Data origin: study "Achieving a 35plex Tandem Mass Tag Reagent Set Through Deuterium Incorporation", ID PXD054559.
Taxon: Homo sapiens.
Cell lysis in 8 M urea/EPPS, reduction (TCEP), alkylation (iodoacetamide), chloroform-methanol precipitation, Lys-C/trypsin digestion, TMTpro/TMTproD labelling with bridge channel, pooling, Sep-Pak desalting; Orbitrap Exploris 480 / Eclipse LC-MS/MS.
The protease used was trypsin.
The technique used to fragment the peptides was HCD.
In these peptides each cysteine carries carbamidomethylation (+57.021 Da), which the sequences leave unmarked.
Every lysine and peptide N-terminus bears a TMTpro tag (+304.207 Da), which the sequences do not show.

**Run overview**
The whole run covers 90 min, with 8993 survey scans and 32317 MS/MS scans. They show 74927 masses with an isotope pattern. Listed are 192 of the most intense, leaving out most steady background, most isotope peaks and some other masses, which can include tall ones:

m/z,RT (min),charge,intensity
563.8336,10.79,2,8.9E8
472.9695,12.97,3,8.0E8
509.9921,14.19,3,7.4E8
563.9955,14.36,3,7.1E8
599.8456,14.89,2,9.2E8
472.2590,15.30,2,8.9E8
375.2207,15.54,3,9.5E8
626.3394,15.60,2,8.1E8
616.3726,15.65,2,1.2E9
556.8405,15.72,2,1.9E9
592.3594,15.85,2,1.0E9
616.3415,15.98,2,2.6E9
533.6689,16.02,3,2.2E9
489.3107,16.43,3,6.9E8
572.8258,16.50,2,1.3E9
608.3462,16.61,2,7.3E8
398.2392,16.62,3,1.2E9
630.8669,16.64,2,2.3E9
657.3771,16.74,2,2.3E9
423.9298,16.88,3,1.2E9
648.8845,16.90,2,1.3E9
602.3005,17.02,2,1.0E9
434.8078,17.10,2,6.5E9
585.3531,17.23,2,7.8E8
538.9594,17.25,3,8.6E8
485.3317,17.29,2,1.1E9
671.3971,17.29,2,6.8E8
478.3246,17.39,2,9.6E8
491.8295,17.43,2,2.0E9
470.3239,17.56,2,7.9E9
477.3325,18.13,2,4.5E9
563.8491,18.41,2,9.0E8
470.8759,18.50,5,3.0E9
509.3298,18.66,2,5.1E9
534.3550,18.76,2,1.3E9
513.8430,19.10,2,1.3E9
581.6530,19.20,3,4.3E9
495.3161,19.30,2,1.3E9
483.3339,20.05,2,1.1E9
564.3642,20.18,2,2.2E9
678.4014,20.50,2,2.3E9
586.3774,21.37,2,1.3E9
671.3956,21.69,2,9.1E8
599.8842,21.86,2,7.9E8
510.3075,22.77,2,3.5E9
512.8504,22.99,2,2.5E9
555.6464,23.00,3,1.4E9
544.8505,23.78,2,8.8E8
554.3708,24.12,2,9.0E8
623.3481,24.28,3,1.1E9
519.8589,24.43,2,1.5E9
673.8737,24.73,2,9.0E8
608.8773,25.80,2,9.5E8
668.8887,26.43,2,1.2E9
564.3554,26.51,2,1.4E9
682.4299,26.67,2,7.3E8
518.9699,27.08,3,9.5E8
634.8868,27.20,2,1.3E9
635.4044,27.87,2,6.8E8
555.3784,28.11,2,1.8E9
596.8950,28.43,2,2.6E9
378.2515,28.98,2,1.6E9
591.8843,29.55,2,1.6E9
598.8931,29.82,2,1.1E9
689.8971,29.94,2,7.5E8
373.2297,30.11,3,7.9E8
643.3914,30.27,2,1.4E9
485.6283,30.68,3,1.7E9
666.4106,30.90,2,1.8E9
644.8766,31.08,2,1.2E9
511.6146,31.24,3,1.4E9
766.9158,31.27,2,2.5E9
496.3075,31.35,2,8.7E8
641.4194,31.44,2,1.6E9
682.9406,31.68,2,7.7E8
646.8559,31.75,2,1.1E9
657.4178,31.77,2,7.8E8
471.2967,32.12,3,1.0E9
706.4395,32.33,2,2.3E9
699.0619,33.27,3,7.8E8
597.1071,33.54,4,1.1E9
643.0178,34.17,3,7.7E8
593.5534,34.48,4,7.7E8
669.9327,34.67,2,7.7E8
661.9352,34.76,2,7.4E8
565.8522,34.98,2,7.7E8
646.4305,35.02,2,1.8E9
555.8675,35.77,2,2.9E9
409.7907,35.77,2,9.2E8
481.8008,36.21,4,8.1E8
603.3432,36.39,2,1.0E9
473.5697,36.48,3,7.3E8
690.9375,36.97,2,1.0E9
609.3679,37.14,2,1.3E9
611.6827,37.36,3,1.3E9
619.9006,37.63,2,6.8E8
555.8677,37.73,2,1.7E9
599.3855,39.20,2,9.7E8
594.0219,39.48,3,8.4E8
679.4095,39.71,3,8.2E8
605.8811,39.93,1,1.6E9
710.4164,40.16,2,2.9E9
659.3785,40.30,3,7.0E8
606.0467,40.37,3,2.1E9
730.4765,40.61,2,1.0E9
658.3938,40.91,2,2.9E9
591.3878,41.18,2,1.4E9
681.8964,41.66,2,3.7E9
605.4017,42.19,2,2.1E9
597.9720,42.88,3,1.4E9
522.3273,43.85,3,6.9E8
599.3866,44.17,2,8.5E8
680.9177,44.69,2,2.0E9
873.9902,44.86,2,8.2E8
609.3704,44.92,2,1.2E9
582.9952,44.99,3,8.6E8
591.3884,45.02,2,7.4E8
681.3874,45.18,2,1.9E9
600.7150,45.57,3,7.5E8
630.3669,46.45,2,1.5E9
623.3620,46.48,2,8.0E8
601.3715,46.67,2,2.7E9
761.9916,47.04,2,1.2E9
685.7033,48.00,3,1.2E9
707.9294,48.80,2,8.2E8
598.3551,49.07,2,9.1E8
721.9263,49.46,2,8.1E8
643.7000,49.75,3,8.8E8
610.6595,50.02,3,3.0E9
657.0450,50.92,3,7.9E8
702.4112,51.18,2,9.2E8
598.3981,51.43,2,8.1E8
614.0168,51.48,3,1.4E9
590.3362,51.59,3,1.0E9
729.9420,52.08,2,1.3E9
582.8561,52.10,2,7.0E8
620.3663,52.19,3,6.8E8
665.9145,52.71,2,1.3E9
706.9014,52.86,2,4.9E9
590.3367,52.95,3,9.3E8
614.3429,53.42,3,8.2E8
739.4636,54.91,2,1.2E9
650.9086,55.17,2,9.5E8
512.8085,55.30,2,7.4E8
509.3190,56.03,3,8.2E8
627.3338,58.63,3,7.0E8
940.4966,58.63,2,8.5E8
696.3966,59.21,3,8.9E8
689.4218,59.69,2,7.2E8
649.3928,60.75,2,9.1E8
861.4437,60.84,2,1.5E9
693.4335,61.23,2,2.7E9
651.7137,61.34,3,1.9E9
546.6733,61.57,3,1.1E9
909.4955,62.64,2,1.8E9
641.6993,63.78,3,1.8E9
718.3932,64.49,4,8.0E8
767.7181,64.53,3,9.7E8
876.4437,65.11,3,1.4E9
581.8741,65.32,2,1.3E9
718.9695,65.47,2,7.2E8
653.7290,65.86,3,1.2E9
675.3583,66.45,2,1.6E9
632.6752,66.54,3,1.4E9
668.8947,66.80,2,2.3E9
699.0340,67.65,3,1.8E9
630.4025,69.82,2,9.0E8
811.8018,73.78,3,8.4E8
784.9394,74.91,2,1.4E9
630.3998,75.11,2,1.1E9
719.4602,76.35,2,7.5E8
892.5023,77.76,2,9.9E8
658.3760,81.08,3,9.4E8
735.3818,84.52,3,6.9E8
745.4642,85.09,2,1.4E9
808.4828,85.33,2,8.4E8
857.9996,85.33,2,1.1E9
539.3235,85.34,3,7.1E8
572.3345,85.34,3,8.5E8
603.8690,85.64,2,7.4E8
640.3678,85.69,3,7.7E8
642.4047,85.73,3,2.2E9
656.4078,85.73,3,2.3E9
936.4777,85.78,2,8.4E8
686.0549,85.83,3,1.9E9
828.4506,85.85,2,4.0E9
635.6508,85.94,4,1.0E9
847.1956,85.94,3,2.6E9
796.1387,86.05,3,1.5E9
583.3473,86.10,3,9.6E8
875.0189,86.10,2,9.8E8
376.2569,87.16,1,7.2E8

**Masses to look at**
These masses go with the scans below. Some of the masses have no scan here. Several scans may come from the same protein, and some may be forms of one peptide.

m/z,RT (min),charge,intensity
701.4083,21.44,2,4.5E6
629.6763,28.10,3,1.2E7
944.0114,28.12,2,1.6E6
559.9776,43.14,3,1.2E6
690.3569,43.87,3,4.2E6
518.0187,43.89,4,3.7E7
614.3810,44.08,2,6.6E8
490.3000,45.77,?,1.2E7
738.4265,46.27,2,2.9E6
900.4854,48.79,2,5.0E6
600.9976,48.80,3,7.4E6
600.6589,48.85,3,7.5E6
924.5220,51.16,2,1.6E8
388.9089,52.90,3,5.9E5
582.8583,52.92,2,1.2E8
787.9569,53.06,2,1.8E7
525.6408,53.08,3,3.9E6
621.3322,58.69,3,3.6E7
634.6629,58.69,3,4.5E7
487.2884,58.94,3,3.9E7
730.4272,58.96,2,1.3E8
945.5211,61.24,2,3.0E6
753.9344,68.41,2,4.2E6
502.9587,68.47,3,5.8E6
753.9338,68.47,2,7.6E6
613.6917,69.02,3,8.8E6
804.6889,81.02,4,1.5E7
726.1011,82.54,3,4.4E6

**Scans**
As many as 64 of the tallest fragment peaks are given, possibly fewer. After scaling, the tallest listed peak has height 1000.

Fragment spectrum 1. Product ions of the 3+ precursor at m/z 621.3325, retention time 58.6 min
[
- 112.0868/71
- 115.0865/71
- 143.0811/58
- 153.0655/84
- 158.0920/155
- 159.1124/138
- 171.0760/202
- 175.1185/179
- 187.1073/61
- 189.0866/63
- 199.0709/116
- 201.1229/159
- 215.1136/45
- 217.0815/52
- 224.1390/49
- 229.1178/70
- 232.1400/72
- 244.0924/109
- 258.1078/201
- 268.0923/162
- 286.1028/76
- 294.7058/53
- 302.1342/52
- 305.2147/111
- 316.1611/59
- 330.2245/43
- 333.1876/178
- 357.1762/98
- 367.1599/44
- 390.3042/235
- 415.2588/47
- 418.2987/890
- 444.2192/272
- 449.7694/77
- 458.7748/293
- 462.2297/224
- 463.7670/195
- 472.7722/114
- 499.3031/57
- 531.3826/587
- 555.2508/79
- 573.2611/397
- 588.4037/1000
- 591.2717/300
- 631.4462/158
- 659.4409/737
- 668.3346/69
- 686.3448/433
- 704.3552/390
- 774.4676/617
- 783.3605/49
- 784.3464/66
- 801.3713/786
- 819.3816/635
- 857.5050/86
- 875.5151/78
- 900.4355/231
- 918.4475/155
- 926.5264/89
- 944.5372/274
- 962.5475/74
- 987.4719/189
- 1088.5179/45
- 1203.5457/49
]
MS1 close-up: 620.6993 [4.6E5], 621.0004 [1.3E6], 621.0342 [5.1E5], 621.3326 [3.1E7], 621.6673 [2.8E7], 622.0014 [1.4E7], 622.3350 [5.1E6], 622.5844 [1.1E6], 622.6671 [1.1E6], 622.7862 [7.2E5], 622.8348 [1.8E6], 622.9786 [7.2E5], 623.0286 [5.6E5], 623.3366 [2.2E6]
Likeliest peptide: ILGADTSVDLE(-18.01)ETGR (0.70); alternatively ILGADTSVD(-18.01)LEETGR (0.10); alternatively ILGADTSVDLEE(-18.01)TGR (0.05)
Positional isomers that this scan does not fully resolve.
Peak assignments, taking the likeliest candidate: 112.0868: imm(R-NH3) | 158.0920: y1-NH3 | 159.1124: int(SV-CO) | 171.0760: int(TS-H2O) | 175.1185: y1 | 187.1073: int(SV) | 189.0866: int(TS) | 199.0709: int(DT-H2O) | 201.1229: int(DL-CO) | 215.1136: y2-NH3 | 217.0815: int(DT) | 229.1178: int(DL) | 232.1400: y2 | 244.0924: int(GAD) | 302.1342: int(SVD) | 305.2147: tag ion | 316.1611: y3-NH3 | 333.1876: y3 | 357.1762: int(LGAD) | 390.3042: a1 | 418.2987: b1 | 444.2192: y4-H2O | 462.2297: y4 | 531.3826: b2 | 555.2508: y5-H2O | 573.2611: y5 | 588.4037: b3 | 631.4462: a4 | 659.4409: b4 | 668.3346: y6-H2O | 686.3448: y6 | 774.4676: b5 | 783.3605: y7-H2O | 784.3464: y7-NH3 | 801.3713: y7 | 857.5050: b6-H2O | 875.5151: b6 | 900.4355: y8 | 944.5372: b7-H2O | 962.5475: b7 | 987.4719: y9 | 1088.5179: y10 | 1203.5457: y11

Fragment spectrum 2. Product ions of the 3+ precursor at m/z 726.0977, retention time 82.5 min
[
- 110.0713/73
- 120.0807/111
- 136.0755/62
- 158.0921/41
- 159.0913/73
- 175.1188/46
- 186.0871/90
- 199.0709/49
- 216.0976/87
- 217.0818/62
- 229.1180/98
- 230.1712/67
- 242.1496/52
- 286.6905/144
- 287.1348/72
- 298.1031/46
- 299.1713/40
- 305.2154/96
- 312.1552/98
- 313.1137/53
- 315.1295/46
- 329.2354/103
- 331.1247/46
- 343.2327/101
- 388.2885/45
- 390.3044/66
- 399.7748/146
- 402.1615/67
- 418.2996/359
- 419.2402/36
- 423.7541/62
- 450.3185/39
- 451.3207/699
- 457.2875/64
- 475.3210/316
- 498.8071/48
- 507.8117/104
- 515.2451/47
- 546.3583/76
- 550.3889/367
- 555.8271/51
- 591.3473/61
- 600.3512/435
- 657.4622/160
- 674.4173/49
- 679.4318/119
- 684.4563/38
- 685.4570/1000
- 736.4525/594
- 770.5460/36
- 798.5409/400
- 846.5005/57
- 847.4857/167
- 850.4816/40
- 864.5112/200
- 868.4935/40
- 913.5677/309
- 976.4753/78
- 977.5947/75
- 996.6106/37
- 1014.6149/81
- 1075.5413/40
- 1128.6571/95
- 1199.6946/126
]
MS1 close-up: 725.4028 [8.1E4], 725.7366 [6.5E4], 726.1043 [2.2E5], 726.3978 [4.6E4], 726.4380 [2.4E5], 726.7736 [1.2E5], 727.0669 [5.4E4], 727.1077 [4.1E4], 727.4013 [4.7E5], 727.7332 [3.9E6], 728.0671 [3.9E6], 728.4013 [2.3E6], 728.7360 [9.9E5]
Likeliest peptide: IGPILDTNALQGEVK (0.99)
Peak assignments: 158.0921: int(NA-CO) | 186.0871: int(NA) | 199.0709: int(DT-H2O) | 216.0976: int(TN) | 217.0818: int(DT) | 229.1180: int(LD) | 242.1496: int(LQ) | 287.1348: int(TNA) | 299.1713: int(NAL) | 305.2154: tag ion | 313.1137: int(DTN-H2O) | 315.1295: int(QGE) | 331.1247: int(DTN) | 390.3044: a1 | 402.1615: int(DTNA) | 418.2996: b1 | 423.7541: y5-H2O++ | 451.3207: y1 | 475.3210: b2 | 550.3889: y2 | 657.4622: a4 | 679.4318: y3 | 685.4570: b4 | 736.4525: y4 | 770.5460: a5 | 798.5409: b5 | 846.5005: y5-H2O | 847.4857: y5-NH3 | 864.5112: y5 | 913.5677: b6 | 977.5947: y6 | 996.6106: b7-H2O | 1014.6149: b7 | 1128.6571: b8 | 1199.6946: b9

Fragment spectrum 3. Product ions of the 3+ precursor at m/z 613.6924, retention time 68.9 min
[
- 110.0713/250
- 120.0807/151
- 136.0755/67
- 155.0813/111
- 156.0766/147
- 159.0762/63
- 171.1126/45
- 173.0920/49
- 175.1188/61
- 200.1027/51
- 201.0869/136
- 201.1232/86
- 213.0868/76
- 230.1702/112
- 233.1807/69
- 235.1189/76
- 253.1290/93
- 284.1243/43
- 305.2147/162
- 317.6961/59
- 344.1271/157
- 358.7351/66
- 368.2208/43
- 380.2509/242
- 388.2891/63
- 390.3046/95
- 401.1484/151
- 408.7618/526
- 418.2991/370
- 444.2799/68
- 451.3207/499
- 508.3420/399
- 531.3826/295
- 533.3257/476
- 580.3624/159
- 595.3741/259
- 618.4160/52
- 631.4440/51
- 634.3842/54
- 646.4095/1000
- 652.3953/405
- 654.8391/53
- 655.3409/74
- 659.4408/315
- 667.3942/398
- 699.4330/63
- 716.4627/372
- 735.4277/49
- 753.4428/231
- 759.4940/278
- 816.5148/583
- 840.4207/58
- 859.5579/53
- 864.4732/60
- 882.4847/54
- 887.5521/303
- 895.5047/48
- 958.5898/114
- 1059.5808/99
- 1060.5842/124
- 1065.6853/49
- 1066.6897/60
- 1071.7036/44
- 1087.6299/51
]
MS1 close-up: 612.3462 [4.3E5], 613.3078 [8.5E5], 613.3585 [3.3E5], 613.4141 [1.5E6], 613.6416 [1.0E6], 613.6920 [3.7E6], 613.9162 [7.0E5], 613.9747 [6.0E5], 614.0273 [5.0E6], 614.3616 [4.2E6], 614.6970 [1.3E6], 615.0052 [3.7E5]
Likeliest peptide: LLQGPMDISEK (0.99)
Peak assignments: 305.2147: tag ion | 344.1271: int(PMD) | 390.3046: a1 | 401.1484: int(GPMD) | 418.2991: b1 | 451.3207: y1 | 531.3826: b2 | 580.3624: y2 | 631.4440: a3 | 654.8391: y9++ | 655.3409: y9++ isotope | 659.4408: b3 | 667.3942: y3 | 699.4330: b4-NH3 | 716.4627: b4 | 895.5047: y5 | 1059.5808: b7 | 1060.5842: b7 isotope

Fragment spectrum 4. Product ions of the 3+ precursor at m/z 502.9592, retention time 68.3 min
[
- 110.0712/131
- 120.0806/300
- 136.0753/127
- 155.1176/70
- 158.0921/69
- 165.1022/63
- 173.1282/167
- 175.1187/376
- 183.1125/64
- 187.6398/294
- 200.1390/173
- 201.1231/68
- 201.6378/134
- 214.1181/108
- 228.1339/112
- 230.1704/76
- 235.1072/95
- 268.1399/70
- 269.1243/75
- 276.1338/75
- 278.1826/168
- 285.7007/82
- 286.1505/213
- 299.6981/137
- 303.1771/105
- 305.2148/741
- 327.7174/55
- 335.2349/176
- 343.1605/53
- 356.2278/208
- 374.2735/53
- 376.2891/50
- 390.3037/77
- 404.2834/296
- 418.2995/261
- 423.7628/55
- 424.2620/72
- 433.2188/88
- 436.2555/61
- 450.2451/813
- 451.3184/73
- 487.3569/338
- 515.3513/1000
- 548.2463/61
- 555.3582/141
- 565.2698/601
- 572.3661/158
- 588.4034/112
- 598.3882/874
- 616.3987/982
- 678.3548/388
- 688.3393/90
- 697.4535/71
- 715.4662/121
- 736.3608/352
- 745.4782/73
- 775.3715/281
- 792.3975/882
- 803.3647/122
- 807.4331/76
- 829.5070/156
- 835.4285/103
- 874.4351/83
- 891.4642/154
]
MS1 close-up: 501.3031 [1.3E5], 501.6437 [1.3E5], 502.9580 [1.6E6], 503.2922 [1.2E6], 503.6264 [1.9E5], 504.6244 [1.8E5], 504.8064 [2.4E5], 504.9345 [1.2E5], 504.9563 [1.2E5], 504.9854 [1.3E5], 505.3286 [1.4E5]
Likeliest peptide: PLTVNLDFQR (0.99)
Peak assignments: 120.0806: imm(F) | 158.0921: y1-NH3 | 173.1282: int(TV-CO) | 175.1187: y1 | 183.1125: int(TV-H2O) | 200.1390: int(NL-CO) | 201.1231: int(TV) | 214.1181: int(VN) | 228.1339: int(NL) | 276.1338: int(FQ) | 286.1505: y2-NH3 | 303.1771: y2 | 305.2148: tag ion | 343.1605: int(NLD) | 374.2735: a1 | 433.2188: y3-NH3 | 450.2451: y3 | 487.3569: a2 | 515.3513: b2 | 548.2463: y4-NH3 | 565.2698: y4 | 588.4034: a3 | 598.3882: b3-H2O | 616.3987: b3 | 678.3548: y5 | 697.4535: b4-H2O | 715.4662: b4 | 775.3715: y6-NH3 | 792.3975: y6 | 829.5070: b5 | 874.4351: y7-NH3 | 891.4642: y7

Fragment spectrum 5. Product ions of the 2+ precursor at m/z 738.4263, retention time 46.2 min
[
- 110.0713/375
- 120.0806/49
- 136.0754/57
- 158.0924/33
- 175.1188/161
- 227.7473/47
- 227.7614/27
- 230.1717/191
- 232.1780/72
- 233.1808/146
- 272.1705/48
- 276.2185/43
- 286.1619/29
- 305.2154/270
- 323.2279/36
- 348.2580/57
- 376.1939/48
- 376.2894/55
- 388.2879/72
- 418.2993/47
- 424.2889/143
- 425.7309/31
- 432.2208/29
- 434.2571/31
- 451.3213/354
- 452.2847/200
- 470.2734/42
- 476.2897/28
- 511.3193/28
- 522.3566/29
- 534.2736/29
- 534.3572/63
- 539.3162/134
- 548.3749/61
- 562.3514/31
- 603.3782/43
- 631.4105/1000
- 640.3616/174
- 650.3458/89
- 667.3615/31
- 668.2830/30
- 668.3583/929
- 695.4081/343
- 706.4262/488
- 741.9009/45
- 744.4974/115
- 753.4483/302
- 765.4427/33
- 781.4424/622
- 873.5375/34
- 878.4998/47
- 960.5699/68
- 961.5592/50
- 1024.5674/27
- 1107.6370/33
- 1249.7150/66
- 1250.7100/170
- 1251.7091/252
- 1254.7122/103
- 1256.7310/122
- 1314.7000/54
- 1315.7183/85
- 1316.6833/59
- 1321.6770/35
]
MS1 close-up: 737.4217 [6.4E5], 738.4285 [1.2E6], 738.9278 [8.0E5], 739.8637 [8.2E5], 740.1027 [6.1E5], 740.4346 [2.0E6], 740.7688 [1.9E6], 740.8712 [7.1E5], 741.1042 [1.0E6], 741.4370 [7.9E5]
Likeliest peptide: FSEIPM(+15.99)K (0.99)
Peak assignments: 120.0806: imm(F) | 305.2154: tag ion | 424.2889: a1 | 451.3213: y1 | 452.2847: b1 | 511.3193: a2 | 534.3572: y2-CH4SO | 539.3162: b2 | 631.4105: y3-CH4SO | 640.3616: a3 | 650.3458: b3-H2O | 668.3583: b3 | 695.4081: y3 | 706.4262: prec-CH4SO++ | 744.4974: y4-CH4SO | 753.4483: a4 | 781.4424: b4 | 873.5375: y5-CH4SO | 878.4998: b5 | 960.5699: y6-CH4SO | 1024.5674: y6

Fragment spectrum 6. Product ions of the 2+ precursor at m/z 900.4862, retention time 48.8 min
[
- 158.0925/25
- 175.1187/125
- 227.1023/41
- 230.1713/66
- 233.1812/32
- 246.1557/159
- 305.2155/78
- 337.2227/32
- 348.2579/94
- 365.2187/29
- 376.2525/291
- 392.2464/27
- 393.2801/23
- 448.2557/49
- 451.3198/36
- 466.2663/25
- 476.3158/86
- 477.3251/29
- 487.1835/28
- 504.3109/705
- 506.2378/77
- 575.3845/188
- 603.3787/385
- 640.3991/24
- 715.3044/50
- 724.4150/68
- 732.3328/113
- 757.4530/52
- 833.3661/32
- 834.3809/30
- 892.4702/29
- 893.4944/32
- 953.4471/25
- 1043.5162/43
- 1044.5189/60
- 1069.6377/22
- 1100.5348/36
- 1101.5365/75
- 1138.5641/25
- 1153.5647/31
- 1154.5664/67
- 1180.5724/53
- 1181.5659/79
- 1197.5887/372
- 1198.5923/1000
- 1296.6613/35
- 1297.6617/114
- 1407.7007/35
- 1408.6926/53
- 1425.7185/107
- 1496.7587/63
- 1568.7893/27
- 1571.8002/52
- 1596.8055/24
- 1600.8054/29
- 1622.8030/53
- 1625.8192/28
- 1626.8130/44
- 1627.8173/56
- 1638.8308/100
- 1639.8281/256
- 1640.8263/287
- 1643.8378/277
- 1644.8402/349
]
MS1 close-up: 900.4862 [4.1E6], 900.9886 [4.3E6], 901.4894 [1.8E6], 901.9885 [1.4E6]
Likeliest peptide: AQVPGPLTPEMEAR (0.99)
Peak assignments: 158.0925: y1-NH3 | 175.1187: y1 | 227.1023: int(PE) | 246.1557: y2 | 305.2155: tag ion | 348.2579: a1 | 365.2187: int(PGPL) | 376.2525: b1 | 466.2663: int(PGPLT) | 476.3158: a2 | 487.1835: int(PEME) | 504.3109: b2 | 506.2378: y4 | 575.3845: a3 | 603.3787: b3 | 715.3044: y6-NH3 | 732.3328: y6 | 757.4530: b5 | 1043.5162: y9 | 1100.5348: y10 | 1180.5724: y11-NH3 | 1197.5887: y11 | 1296.6613: y12 | 1407.7007: y13-NH3 | 1408.6926: y13-NH3 isotope

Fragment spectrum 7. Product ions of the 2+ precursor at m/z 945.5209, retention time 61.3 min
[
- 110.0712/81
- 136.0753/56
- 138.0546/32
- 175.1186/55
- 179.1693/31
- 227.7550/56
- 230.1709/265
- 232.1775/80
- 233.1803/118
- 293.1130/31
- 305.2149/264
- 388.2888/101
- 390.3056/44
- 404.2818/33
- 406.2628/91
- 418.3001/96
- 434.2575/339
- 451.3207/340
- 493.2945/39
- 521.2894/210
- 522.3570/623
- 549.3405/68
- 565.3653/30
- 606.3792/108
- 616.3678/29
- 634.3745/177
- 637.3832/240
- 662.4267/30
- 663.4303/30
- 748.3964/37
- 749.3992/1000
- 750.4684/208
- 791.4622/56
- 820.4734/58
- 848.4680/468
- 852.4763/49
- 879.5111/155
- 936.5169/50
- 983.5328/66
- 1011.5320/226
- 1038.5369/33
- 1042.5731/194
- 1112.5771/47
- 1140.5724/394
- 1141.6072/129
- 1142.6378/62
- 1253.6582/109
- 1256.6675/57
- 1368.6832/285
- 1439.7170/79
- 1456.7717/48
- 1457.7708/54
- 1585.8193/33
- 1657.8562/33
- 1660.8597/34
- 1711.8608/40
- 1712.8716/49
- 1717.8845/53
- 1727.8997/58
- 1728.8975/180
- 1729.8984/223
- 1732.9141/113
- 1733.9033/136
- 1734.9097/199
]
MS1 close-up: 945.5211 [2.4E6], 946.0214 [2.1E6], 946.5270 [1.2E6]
Likeliest peptide: ESLDVYELDAK (0.99)
Peak assignments: 136.0753: imm(Y) | 293.1130: int(YE) | 305.2149: tag ion | 406.2628: a1 | 434.2575: b1 | 451.3207: y1 | 493.2945: a2 | 521.2894: b2 | 522.3570: y2 | 606.3792: a3 | 616.3678: b3-H2O | 634.3745: b3 | 637.3832: y3 | 749.3992: b4 | 750.4684: y4 | 820.4734: a5 | 848.4680: b5 | 879.5111: y5 | 936.5169: prec-H2O++ | 983.5328: a6 | 1011.5320: b6 | 1042.5731: y6 | 1112.5771: a7 | 1140.5724: b7 | 1253.6582: b8 | 1256.6675: y8 | 1368.6832: b9 | 1439.7170: b10 | 1456.7717: y10 | 1457.7708: y10 isotope

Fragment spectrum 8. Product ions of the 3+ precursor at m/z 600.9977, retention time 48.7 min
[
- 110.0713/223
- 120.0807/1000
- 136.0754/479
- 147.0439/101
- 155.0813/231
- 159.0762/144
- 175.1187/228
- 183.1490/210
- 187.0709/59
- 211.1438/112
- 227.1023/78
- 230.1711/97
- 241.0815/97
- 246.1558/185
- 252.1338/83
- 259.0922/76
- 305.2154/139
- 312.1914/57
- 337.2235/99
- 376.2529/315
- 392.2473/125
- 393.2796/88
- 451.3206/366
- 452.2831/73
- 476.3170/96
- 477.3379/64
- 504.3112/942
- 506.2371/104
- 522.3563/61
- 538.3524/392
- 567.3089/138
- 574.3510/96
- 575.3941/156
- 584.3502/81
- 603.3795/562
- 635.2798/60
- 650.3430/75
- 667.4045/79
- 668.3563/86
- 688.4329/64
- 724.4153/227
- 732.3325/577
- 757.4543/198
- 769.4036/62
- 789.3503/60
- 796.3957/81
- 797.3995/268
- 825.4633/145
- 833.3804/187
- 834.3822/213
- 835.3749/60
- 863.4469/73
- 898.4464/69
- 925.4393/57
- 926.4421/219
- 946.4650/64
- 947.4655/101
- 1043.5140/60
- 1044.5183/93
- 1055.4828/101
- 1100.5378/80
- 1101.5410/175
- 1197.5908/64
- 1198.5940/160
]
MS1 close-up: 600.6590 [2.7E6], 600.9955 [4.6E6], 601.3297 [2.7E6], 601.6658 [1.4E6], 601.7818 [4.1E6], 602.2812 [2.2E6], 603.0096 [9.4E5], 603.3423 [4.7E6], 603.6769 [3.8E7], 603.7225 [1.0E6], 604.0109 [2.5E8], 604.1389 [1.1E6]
Likeliest peptide: AQVPGPLTPEMEAR at M+1 (0.99)
Peak assignments: 175.1187: y1 | 246.1558: y2 | 252.1338: int(PGP) | 305.2154: tag ion | 312.1914: int(PLT) | 376.2529: b1 | 476.3170: a2 | 504.3112: b2 | 506.2371: y4 | 603.3795: b3 | 635.2798: y5 | 732.3325: y6 | 757.4543: b5 | 833.3804: y7 | 834.3822: y7 isotope | 946.4650: y8 | 947.4655: y8 isotope | 1043.5140: y9 | 1044.5183: y9 isotope | 1100.5378: y10 | 1101.5410: y10 isotope | 1197.5908: y11 | 1198.5940: y11 isotope

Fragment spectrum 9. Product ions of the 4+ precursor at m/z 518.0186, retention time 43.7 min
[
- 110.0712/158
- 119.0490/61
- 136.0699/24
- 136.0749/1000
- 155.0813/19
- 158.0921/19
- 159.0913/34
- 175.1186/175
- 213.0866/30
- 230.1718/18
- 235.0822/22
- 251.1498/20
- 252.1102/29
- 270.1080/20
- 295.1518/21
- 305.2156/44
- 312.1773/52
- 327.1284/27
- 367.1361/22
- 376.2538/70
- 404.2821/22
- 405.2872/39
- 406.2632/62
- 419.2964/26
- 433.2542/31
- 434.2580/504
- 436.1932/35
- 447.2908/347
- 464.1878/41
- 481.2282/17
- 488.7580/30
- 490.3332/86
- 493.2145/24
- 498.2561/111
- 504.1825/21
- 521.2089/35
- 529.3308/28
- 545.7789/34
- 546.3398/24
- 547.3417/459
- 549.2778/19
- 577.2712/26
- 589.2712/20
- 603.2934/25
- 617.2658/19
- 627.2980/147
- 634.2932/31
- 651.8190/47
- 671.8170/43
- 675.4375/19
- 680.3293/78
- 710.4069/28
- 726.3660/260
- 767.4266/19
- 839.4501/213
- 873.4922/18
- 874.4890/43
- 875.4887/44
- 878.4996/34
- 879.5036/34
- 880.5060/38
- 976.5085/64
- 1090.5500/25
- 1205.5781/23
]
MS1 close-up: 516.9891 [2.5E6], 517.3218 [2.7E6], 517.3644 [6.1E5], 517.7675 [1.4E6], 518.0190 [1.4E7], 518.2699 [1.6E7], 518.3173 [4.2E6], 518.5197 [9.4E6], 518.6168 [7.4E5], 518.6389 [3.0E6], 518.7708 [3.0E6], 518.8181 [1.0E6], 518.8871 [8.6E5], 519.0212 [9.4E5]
Likeliest peptide: ELYGPDNHLVEWHR (0.99)
Peak assignments: 110.0712: imm(H) | 136.0749: imm(Y) | 155.0813: int(GP) | 158.0921: y1-NH3 | 159.0913: imm(W) | 175.1186: y1 | 213.0866: int(PD) | 251.1498: int(HL) | 252.1102: int(NH) | 270.1080: int(GPD) | 295.1518: y2-NH3 | 305.2156: tag ion | 312.1773: y2 | 327.1284: int(PDN) | 367.1361: int(DNH) | 406.2632: a1 | 434.2580: b1 | 464.1878: int(PDNH) | 481.2282: y3-NH3 | 488.7580: y7++ | 498.2561: y3 | 529.3308: b2-H2O | 545.7789: y8++ | 547.3417: b2 | 577.2712: int(PDNHL) | 603.2934: y9++ | 627.2980: y4 | 651.8190: y10++ | 671.8170: y11-NH3++ | 680.3293: y11++ | 710.4069: b3 | 726.3660: y5 | 767.4266: b4 | 839.4501: y6 | 976.5085: y7 | 1090.5500: y8 | 1205.5781: y9

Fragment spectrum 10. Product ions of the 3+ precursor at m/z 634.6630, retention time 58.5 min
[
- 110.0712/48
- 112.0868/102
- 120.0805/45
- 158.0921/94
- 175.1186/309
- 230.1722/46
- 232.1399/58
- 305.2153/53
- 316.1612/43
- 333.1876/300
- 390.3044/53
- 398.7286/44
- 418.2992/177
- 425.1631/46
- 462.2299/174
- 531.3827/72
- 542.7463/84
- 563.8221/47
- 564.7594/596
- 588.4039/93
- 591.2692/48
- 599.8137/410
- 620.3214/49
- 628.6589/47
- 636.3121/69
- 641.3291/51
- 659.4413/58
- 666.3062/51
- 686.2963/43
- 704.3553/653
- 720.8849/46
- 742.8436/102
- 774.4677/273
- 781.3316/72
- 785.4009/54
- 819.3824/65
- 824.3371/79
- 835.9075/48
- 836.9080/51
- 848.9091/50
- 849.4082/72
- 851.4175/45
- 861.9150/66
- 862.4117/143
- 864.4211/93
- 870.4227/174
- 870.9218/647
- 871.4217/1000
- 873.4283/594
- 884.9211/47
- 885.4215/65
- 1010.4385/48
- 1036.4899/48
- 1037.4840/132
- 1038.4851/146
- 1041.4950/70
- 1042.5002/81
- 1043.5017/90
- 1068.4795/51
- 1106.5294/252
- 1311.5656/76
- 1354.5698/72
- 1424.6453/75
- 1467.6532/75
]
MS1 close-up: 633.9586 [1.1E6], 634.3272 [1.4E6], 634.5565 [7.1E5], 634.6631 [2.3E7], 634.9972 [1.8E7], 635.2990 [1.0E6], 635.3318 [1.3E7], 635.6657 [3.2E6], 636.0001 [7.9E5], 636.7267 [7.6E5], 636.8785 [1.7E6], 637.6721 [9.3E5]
Likeliest peptide: ILGADTSVDLEETGR with a sodium ion in place of a proton (+21.982 Da) (unlocalised) (0.90)
Peak assignments: 112.0868: imm(R-NH3) | 158.0921: y1-NH3 | 175.1186: y1 | 232.1399: y2 | 305.2153: tag ion | 316.1612: y3-NH3 | 333.1876: y3 | 390.3044: a1 | 418.2992: b1 | 425.1631: int(D(+21.98)TSV) | 462.2299: y4 | 531.3827: b2 | 588.4039: b3 | 591.2692: y5 | 628.6589: prec-H2O+++ | 659.4413: b4 | 686.2963: y13++ | 704.3553: y6 | 742.8436: y14++ | 819.3824: y7 | 1106.5294: y10 | 1354.5698: y13-NH3 | 1467.6532: y14-NH3

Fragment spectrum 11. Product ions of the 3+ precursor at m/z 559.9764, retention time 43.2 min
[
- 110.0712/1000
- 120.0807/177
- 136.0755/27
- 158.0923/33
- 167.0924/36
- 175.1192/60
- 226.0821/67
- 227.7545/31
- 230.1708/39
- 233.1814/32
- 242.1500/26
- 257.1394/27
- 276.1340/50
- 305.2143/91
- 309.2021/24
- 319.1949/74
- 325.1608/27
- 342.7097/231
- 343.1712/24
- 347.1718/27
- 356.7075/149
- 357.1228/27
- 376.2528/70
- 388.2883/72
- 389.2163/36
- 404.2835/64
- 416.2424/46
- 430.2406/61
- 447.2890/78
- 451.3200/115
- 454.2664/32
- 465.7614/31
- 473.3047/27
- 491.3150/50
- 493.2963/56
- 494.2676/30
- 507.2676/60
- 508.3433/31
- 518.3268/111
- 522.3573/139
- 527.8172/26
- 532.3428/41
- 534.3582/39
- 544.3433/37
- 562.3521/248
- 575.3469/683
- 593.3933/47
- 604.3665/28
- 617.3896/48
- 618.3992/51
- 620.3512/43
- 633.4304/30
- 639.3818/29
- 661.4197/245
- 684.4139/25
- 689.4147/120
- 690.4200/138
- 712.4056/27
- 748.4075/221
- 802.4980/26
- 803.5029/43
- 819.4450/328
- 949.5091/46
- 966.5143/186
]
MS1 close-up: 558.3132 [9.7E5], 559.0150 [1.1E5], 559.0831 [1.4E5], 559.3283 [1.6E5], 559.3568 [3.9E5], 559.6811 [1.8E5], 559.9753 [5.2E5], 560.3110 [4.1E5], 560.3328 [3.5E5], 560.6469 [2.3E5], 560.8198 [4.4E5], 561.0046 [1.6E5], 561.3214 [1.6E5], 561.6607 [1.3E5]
Likeliest peptide: AAAGHFAGAIFQGR (0.99)
Peak assignments: 110.0712: imm(H) | 120.0807: imm(F) | 158.0923: y1-NH3 | 175.1192: y1 | 242.1500: int(GAI) | 276.1340: int(FQ) | 305.2143: tag ion | 343.1712: y3-NH3 | 347.1718: int(FAGA) | 356.7075: b5++ | 376.2528: b1 | 389.2163: int(IFQ) | 430.2406: b6++ | 447.2890: b2 | 465.7614: b7++ | 494.2676: b8++ | 507.2676: y4 | 518.3268: b3 | 575.3469: b4 | 620.3512: y5 | 684.4139: a5 | 712.4056: b5 | 748.4075: y7 | 819.4450: y8 | 966.5143: y9

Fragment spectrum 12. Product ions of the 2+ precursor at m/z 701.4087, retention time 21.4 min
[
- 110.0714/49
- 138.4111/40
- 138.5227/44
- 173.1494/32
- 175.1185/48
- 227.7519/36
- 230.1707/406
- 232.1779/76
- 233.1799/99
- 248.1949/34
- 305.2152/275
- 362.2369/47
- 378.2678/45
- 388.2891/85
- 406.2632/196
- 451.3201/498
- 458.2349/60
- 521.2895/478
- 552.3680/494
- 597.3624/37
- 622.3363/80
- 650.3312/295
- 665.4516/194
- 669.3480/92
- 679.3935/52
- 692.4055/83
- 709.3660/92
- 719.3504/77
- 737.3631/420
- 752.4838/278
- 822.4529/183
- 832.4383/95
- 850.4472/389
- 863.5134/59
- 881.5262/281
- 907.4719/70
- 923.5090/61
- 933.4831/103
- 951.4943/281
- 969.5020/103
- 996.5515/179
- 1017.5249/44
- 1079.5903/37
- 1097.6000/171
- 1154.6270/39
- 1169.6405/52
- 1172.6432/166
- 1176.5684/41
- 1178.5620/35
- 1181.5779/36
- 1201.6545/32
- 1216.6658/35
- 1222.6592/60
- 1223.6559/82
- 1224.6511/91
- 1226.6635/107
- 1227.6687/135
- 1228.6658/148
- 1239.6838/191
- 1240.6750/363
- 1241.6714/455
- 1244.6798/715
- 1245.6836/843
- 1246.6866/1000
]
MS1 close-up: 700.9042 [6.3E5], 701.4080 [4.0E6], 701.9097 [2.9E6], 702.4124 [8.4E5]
Likeliest peptide: TDESLTK (0.99)
Peak assignments: 305.2152: tag ion | 378.2678: a1 | 406.2632: b1 | 451.3201: y1 | 521.2895: b2 | 552.3680: y2 | 622.3363: a3 | 650.3312: b3 | 665.4516: y3 | 692.4055: prec-H2O++ | 709.3660: a4 | 719.3504: b4-H2O | 737.3631: b4 | 752.4838: y4 | 822.4529: a5 | 832.4383: b5-H2O | 850.4472: b5 | 863.5134: y5-H2O | 881.5262: y5 | 933.4831: b6-H2O | 951.4943: b6 | 996.5515: y6

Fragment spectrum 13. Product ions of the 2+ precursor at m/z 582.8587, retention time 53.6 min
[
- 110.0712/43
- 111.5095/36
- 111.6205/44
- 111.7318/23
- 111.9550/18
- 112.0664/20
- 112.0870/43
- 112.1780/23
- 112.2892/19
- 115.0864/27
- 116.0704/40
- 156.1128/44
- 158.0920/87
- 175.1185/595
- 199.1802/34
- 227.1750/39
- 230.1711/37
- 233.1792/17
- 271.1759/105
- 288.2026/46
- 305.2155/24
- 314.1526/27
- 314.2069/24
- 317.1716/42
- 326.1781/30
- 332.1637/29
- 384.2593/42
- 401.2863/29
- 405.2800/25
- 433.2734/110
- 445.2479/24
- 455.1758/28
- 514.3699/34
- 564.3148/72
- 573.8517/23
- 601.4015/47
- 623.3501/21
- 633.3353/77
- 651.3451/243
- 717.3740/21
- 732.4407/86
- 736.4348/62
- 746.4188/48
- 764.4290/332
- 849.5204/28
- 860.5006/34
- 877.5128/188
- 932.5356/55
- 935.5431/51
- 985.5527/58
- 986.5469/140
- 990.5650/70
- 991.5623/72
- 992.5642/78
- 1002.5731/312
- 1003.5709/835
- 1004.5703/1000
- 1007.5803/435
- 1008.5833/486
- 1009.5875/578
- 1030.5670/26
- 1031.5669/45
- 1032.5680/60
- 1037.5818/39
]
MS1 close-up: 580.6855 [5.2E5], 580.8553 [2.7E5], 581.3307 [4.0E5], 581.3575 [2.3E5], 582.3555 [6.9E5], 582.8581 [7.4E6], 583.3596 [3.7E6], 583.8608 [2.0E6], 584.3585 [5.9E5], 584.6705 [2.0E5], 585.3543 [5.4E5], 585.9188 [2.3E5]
Likeliest peptide: QMSLLLR (0.99)
Peak assignments: 112.0870: imm(R-NH3) | 158.0920: y1-NH3 | 175.1185: y1 | 271.1759: y2-NH3 | 288.2026: y2 | 305.2155: tag ion | 314.1526: int(MSL-H2O) | 314.2069: int(SLL) | 332.1637: int(MSL) | 384.2593: y3-NH3 | 401.2863: y3 | 405.2800: a1 | 433.2734: b1 | 445.2479: int(MSLL) | 514.3699: y4 | 564.3148: b2 | 573.8517: prec-H2O++ | 601.4015: y5 | 623.3501: a3 | 633.3353: b3-H2O | 651.3451: b3 | 732.4407: y6 | 736.4348: a4 | 746.4188: b4-H2O | 764.4290: b4 | 849.5204: a5 | 877.5128: b5

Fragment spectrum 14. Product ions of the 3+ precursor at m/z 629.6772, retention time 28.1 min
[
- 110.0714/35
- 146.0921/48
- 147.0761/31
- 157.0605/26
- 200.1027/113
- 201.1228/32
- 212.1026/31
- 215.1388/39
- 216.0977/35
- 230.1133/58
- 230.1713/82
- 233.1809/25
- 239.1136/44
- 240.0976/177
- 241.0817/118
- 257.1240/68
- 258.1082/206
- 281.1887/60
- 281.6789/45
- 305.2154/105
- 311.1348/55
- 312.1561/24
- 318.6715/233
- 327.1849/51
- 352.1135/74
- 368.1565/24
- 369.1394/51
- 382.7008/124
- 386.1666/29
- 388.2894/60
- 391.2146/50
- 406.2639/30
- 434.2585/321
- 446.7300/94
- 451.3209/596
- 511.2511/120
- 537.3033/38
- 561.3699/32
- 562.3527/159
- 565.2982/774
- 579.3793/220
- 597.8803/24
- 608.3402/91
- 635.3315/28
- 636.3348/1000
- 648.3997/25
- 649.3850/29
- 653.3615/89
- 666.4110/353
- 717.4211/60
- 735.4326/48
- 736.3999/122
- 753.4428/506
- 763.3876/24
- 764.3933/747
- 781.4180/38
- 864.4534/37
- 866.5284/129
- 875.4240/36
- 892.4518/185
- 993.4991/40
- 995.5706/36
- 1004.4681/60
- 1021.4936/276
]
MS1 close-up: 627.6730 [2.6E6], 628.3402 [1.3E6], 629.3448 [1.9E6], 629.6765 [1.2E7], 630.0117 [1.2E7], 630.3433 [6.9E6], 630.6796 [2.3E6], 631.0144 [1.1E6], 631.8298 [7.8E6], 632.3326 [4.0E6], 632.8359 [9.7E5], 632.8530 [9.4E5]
Likeliest peptide: EMAQQELSSQK (0.99)
Peak assignments: 200.1027: int(AQ) | 201.1228: int(LS) | 216.0977: int(SQ) | 230.1133: int(QE-CO) | 240.0976: int(QE-H2O) | 257.1240: int(QQ) | 258.1082: int(QE) | 281.6789: y2-NH3++ | 305.2154: tag ion | 368.1565: int(QQE-H2O) | 386.1666: int(QQE) | 406.2639: a1 | 434.2585: b1 | 451.3209: y1 | 537.3033: a2 | 561.3699: y2-H2O | 562.3527: y2-NH3 | 565.2982: b2 | 579.3793: y2 | 608.3402: a3 | 636.3348: b3 | 648.3997: y3-H2O | 649.3850: y3-NH3 | 666.4110: y3 | 735.4326: y4-H2O | 736.3999: a4 | 753.4428: y4 | 764.3933: b4 | 864.4534: a5 | 866.5284: y5 | 875.4240: b5-NH3 | 892.4518: b5 | 993.4991: a6 | 995.5706: y6 | 1004.4681: b6-NH3 | 1021.4936: b6

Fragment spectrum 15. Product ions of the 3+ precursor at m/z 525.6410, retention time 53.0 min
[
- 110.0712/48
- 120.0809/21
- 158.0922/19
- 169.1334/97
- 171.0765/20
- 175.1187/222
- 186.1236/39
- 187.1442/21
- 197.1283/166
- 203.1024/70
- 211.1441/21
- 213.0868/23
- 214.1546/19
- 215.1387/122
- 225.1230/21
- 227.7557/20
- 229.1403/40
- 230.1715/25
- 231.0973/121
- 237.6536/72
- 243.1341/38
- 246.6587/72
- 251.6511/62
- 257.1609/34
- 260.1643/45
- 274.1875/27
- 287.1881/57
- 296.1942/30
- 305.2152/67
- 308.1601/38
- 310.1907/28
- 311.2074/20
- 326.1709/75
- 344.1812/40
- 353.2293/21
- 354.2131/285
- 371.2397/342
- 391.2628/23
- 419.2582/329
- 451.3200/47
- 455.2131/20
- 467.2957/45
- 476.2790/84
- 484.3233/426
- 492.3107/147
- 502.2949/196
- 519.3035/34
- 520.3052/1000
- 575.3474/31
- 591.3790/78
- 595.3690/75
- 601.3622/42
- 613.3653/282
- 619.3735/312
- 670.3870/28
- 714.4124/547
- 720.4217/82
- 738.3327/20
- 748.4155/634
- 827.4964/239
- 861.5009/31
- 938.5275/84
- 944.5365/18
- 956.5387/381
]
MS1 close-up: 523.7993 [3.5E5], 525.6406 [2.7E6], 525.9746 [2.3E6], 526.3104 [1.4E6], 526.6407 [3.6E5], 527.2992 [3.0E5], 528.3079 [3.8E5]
Likeliest peptide: NTVEITELPVR (0.99)
Peak assignments: 158.0922: y1-NH3 | 169.1334: int(PV-CO) | 175.1187: y1 | 186.1236: y3++ | 187.1442: int(IT-CO) | 197.1283: int(PV) | 203.1024: int(TE-CO) | 211.1441: int(LP) | 213.0868: int(TE-H2O) | 215.1387: int(IT) | 225.1230: int(EI-H2O) | 231.0973: int(TE) | 243.1341: int(EI) | 257.1609: y2-NH3 | 274.1875: y2 | 305.2152: tag ion | 326.1709: int(EIT-H2O) | 344.1812: int(EIT) | 353.2293: y3-H2O | 354.2131: y3-NH3 | 371.2397: y3 | 391.2628: a1 | 419.2582: b1 | 467.2957: y4-NH3 | 484.3233: y4 | 492.3107: a2 | 502.2949: b2-H2O | 519.3035: y9-H2O++ | 520.3052: b2 | 591.3790: a3 | 601.3622: b3-H2O | 613.3653: y5 | 619.3735: b3 | 714.4124: y6 | 720.4217: a4 | 748.4155: b4 | 827.4964: y7 | 861.5009: b5 | 938.5275: y8-H2O | 944.5365: b6-H2O | 956.5387: y8

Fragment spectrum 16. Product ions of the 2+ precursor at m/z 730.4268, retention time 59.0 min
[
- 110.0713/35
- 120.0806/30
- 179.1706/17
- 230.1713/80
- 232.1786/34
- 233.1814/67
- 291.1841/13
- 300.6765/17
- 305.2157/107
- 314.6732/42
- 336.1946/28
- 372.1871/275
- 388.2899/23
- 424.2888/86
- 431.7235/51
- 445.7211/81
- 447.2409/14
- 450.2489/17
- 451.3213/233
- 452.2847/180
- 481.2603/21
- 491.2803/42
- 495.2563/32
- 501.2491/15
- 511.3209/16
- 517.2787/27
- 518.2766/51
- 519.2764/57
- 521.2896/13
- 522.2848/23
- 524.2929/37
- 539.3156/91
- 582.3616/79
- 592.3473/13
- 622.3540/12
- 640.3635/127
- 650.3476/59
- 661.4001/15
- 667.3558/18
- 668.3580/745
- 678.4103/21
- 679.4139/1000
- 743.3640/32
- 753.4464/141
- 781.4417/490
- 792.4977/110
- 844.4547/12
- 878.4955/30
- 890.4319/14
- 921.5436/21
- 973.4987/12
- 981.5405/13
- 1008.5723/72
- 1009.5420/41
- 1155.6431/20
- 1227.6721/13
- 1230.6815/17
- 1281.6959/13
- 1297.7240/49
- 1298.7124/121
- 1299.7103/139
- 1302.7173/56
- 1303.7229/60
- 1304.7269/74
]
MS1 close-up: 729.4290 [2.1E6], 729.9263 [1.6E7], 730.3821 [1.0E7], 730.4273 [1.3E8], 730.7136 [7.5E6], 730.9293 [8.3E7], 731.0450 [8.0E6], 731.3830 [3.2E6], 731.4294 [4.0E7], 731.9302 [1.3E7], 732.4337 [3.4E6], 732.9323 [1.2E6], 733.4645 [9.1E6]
Relative to scan 5, the neutral mass is about 16.00 Da lighter. Recurring here: scan 5's b1, b2, b3, b4, b5 and y1. Moved by the same mass: scan 5's y3 to 679.4139, y6 to 1008.5723.
Likeliest peptide: FSEIPMK (0.99)
Peak assignments: 120.0806: imm(F) | 305.2157: tag ion | 424.2888: a1 | 451.3213: y1 | 452.2847: b1 | 511.3209: a2 | 539.3156: b2 | 582.3616: y2 | 640.3635: a3 | 650.3476: b3-H2O | 661.4001: y3-H2O | 668.3580: b3 | 679.4139: y3 | 753.4464: a4 | 781.4417: b4 | 792.4977: y4 | 878.4955: b5 | 921.5436: y5 | 981.5405: a6 | 1008.5723: y6 | 1009.5420: b6

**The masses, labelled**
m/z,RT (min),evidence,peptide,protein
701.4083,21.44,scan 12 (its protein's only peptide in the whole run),TDESLTK,CHD8 (rests on one peptide)
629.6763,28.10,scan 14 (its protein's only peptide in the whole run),EMAQQELSSQK,KIF14 (rests on one peptide)
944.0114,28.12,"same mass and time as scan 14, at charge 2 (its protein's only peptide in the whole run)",EMAQQELSSQK,KIF14 (rests on one peptide)
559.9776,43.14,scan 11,AAAGHFAGAIFQGR,ANKZF1
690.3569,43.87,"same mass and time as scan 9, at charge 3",ELYGPDNHLVEWHR,SMARCD2
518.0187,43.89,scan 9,ELYGPDNHLVEWHR,SMARCD2
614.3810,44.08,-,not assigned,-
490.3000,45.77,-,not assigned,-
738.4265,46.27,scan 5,FSEIPM(+15.99)K,SMARCD2
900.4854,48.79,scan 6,AQVPGPLTPEMEAR,ANKZF1
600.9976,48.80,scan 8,AQVPGPLTPEMEAR at M+1,ANKZF1
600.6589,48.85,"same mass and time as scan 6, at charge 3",AQVPGPLTPEMEAR,ANKZF1
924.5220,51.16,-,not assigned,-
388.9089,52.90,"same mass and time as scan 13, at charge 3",QMSLLLR,ATP5F1A
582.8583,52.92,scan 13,QMSLLLR,ATP5F1A
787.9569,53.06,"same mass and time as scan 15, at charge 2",NTVEITELPVR,TOP2B
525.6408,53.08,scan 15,NTVEITELPVR,TOP2B
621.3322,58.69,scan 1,ILGADTSVDLE(-18.01)ETGR (site uncertain),ATP5F1A
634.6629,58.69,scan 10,"ILGADTSVDLEETGR and a sodium ion in place of a proton (+21.982 Da), position not fixed by the fragments",ATP5F1A
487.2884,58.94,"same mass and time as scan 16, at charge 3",FSEIPMK,SMARCD2
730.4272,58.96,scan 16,FSEIPMK,SMARCD2
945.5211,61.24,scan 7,ESLDVYELDAK,ASAH1
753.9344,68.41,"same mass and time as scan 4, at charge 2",PLTVNLDFQR,ASAH1
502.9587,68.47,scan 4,PLTVNLDFQR,ASAH1
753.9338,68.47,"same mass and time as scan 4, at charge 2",PLTVNLDFQR,ASAH1
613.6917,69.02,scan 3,LLQGPMDISEK,ANKZF1
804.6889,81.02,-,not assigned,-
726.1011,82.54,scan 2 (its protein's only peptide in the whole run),IGPILDTNALQGEVK,PPP2R1B (rests on one peptide)

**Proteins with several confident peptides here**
- Scans 1, 10 and 13: 2 peptides of ATP synthase F(1) complex subunit alpha, mitochondrial (ATP5F1A, P25705). These scans cover residues 59-73 and 323-329 of its 553 residues.
- Scans 3, 6, 8 and 11: 3 peptides of tRNA endonuclease ANKZF1 (ANKZF1, Q9H8Y5). These scans cover residues 61-71, 212-225 and 600-613 of its 726 residues.
- Scans 4 and 7: 2 peptides of Acid ceramidase (ASAH1, Q13510). These scans cover residues 184-193 and 300-310 of its 395 residues.
- Scans 5, 9 and 16: 2 peptides of SWI/SNF-related matrix-associated actin-dependent regulator of chromatin subfamily D member 2 (SMARCD2, Q92925). These scans cover residues 263-276 and 370-376 of its 531 residues.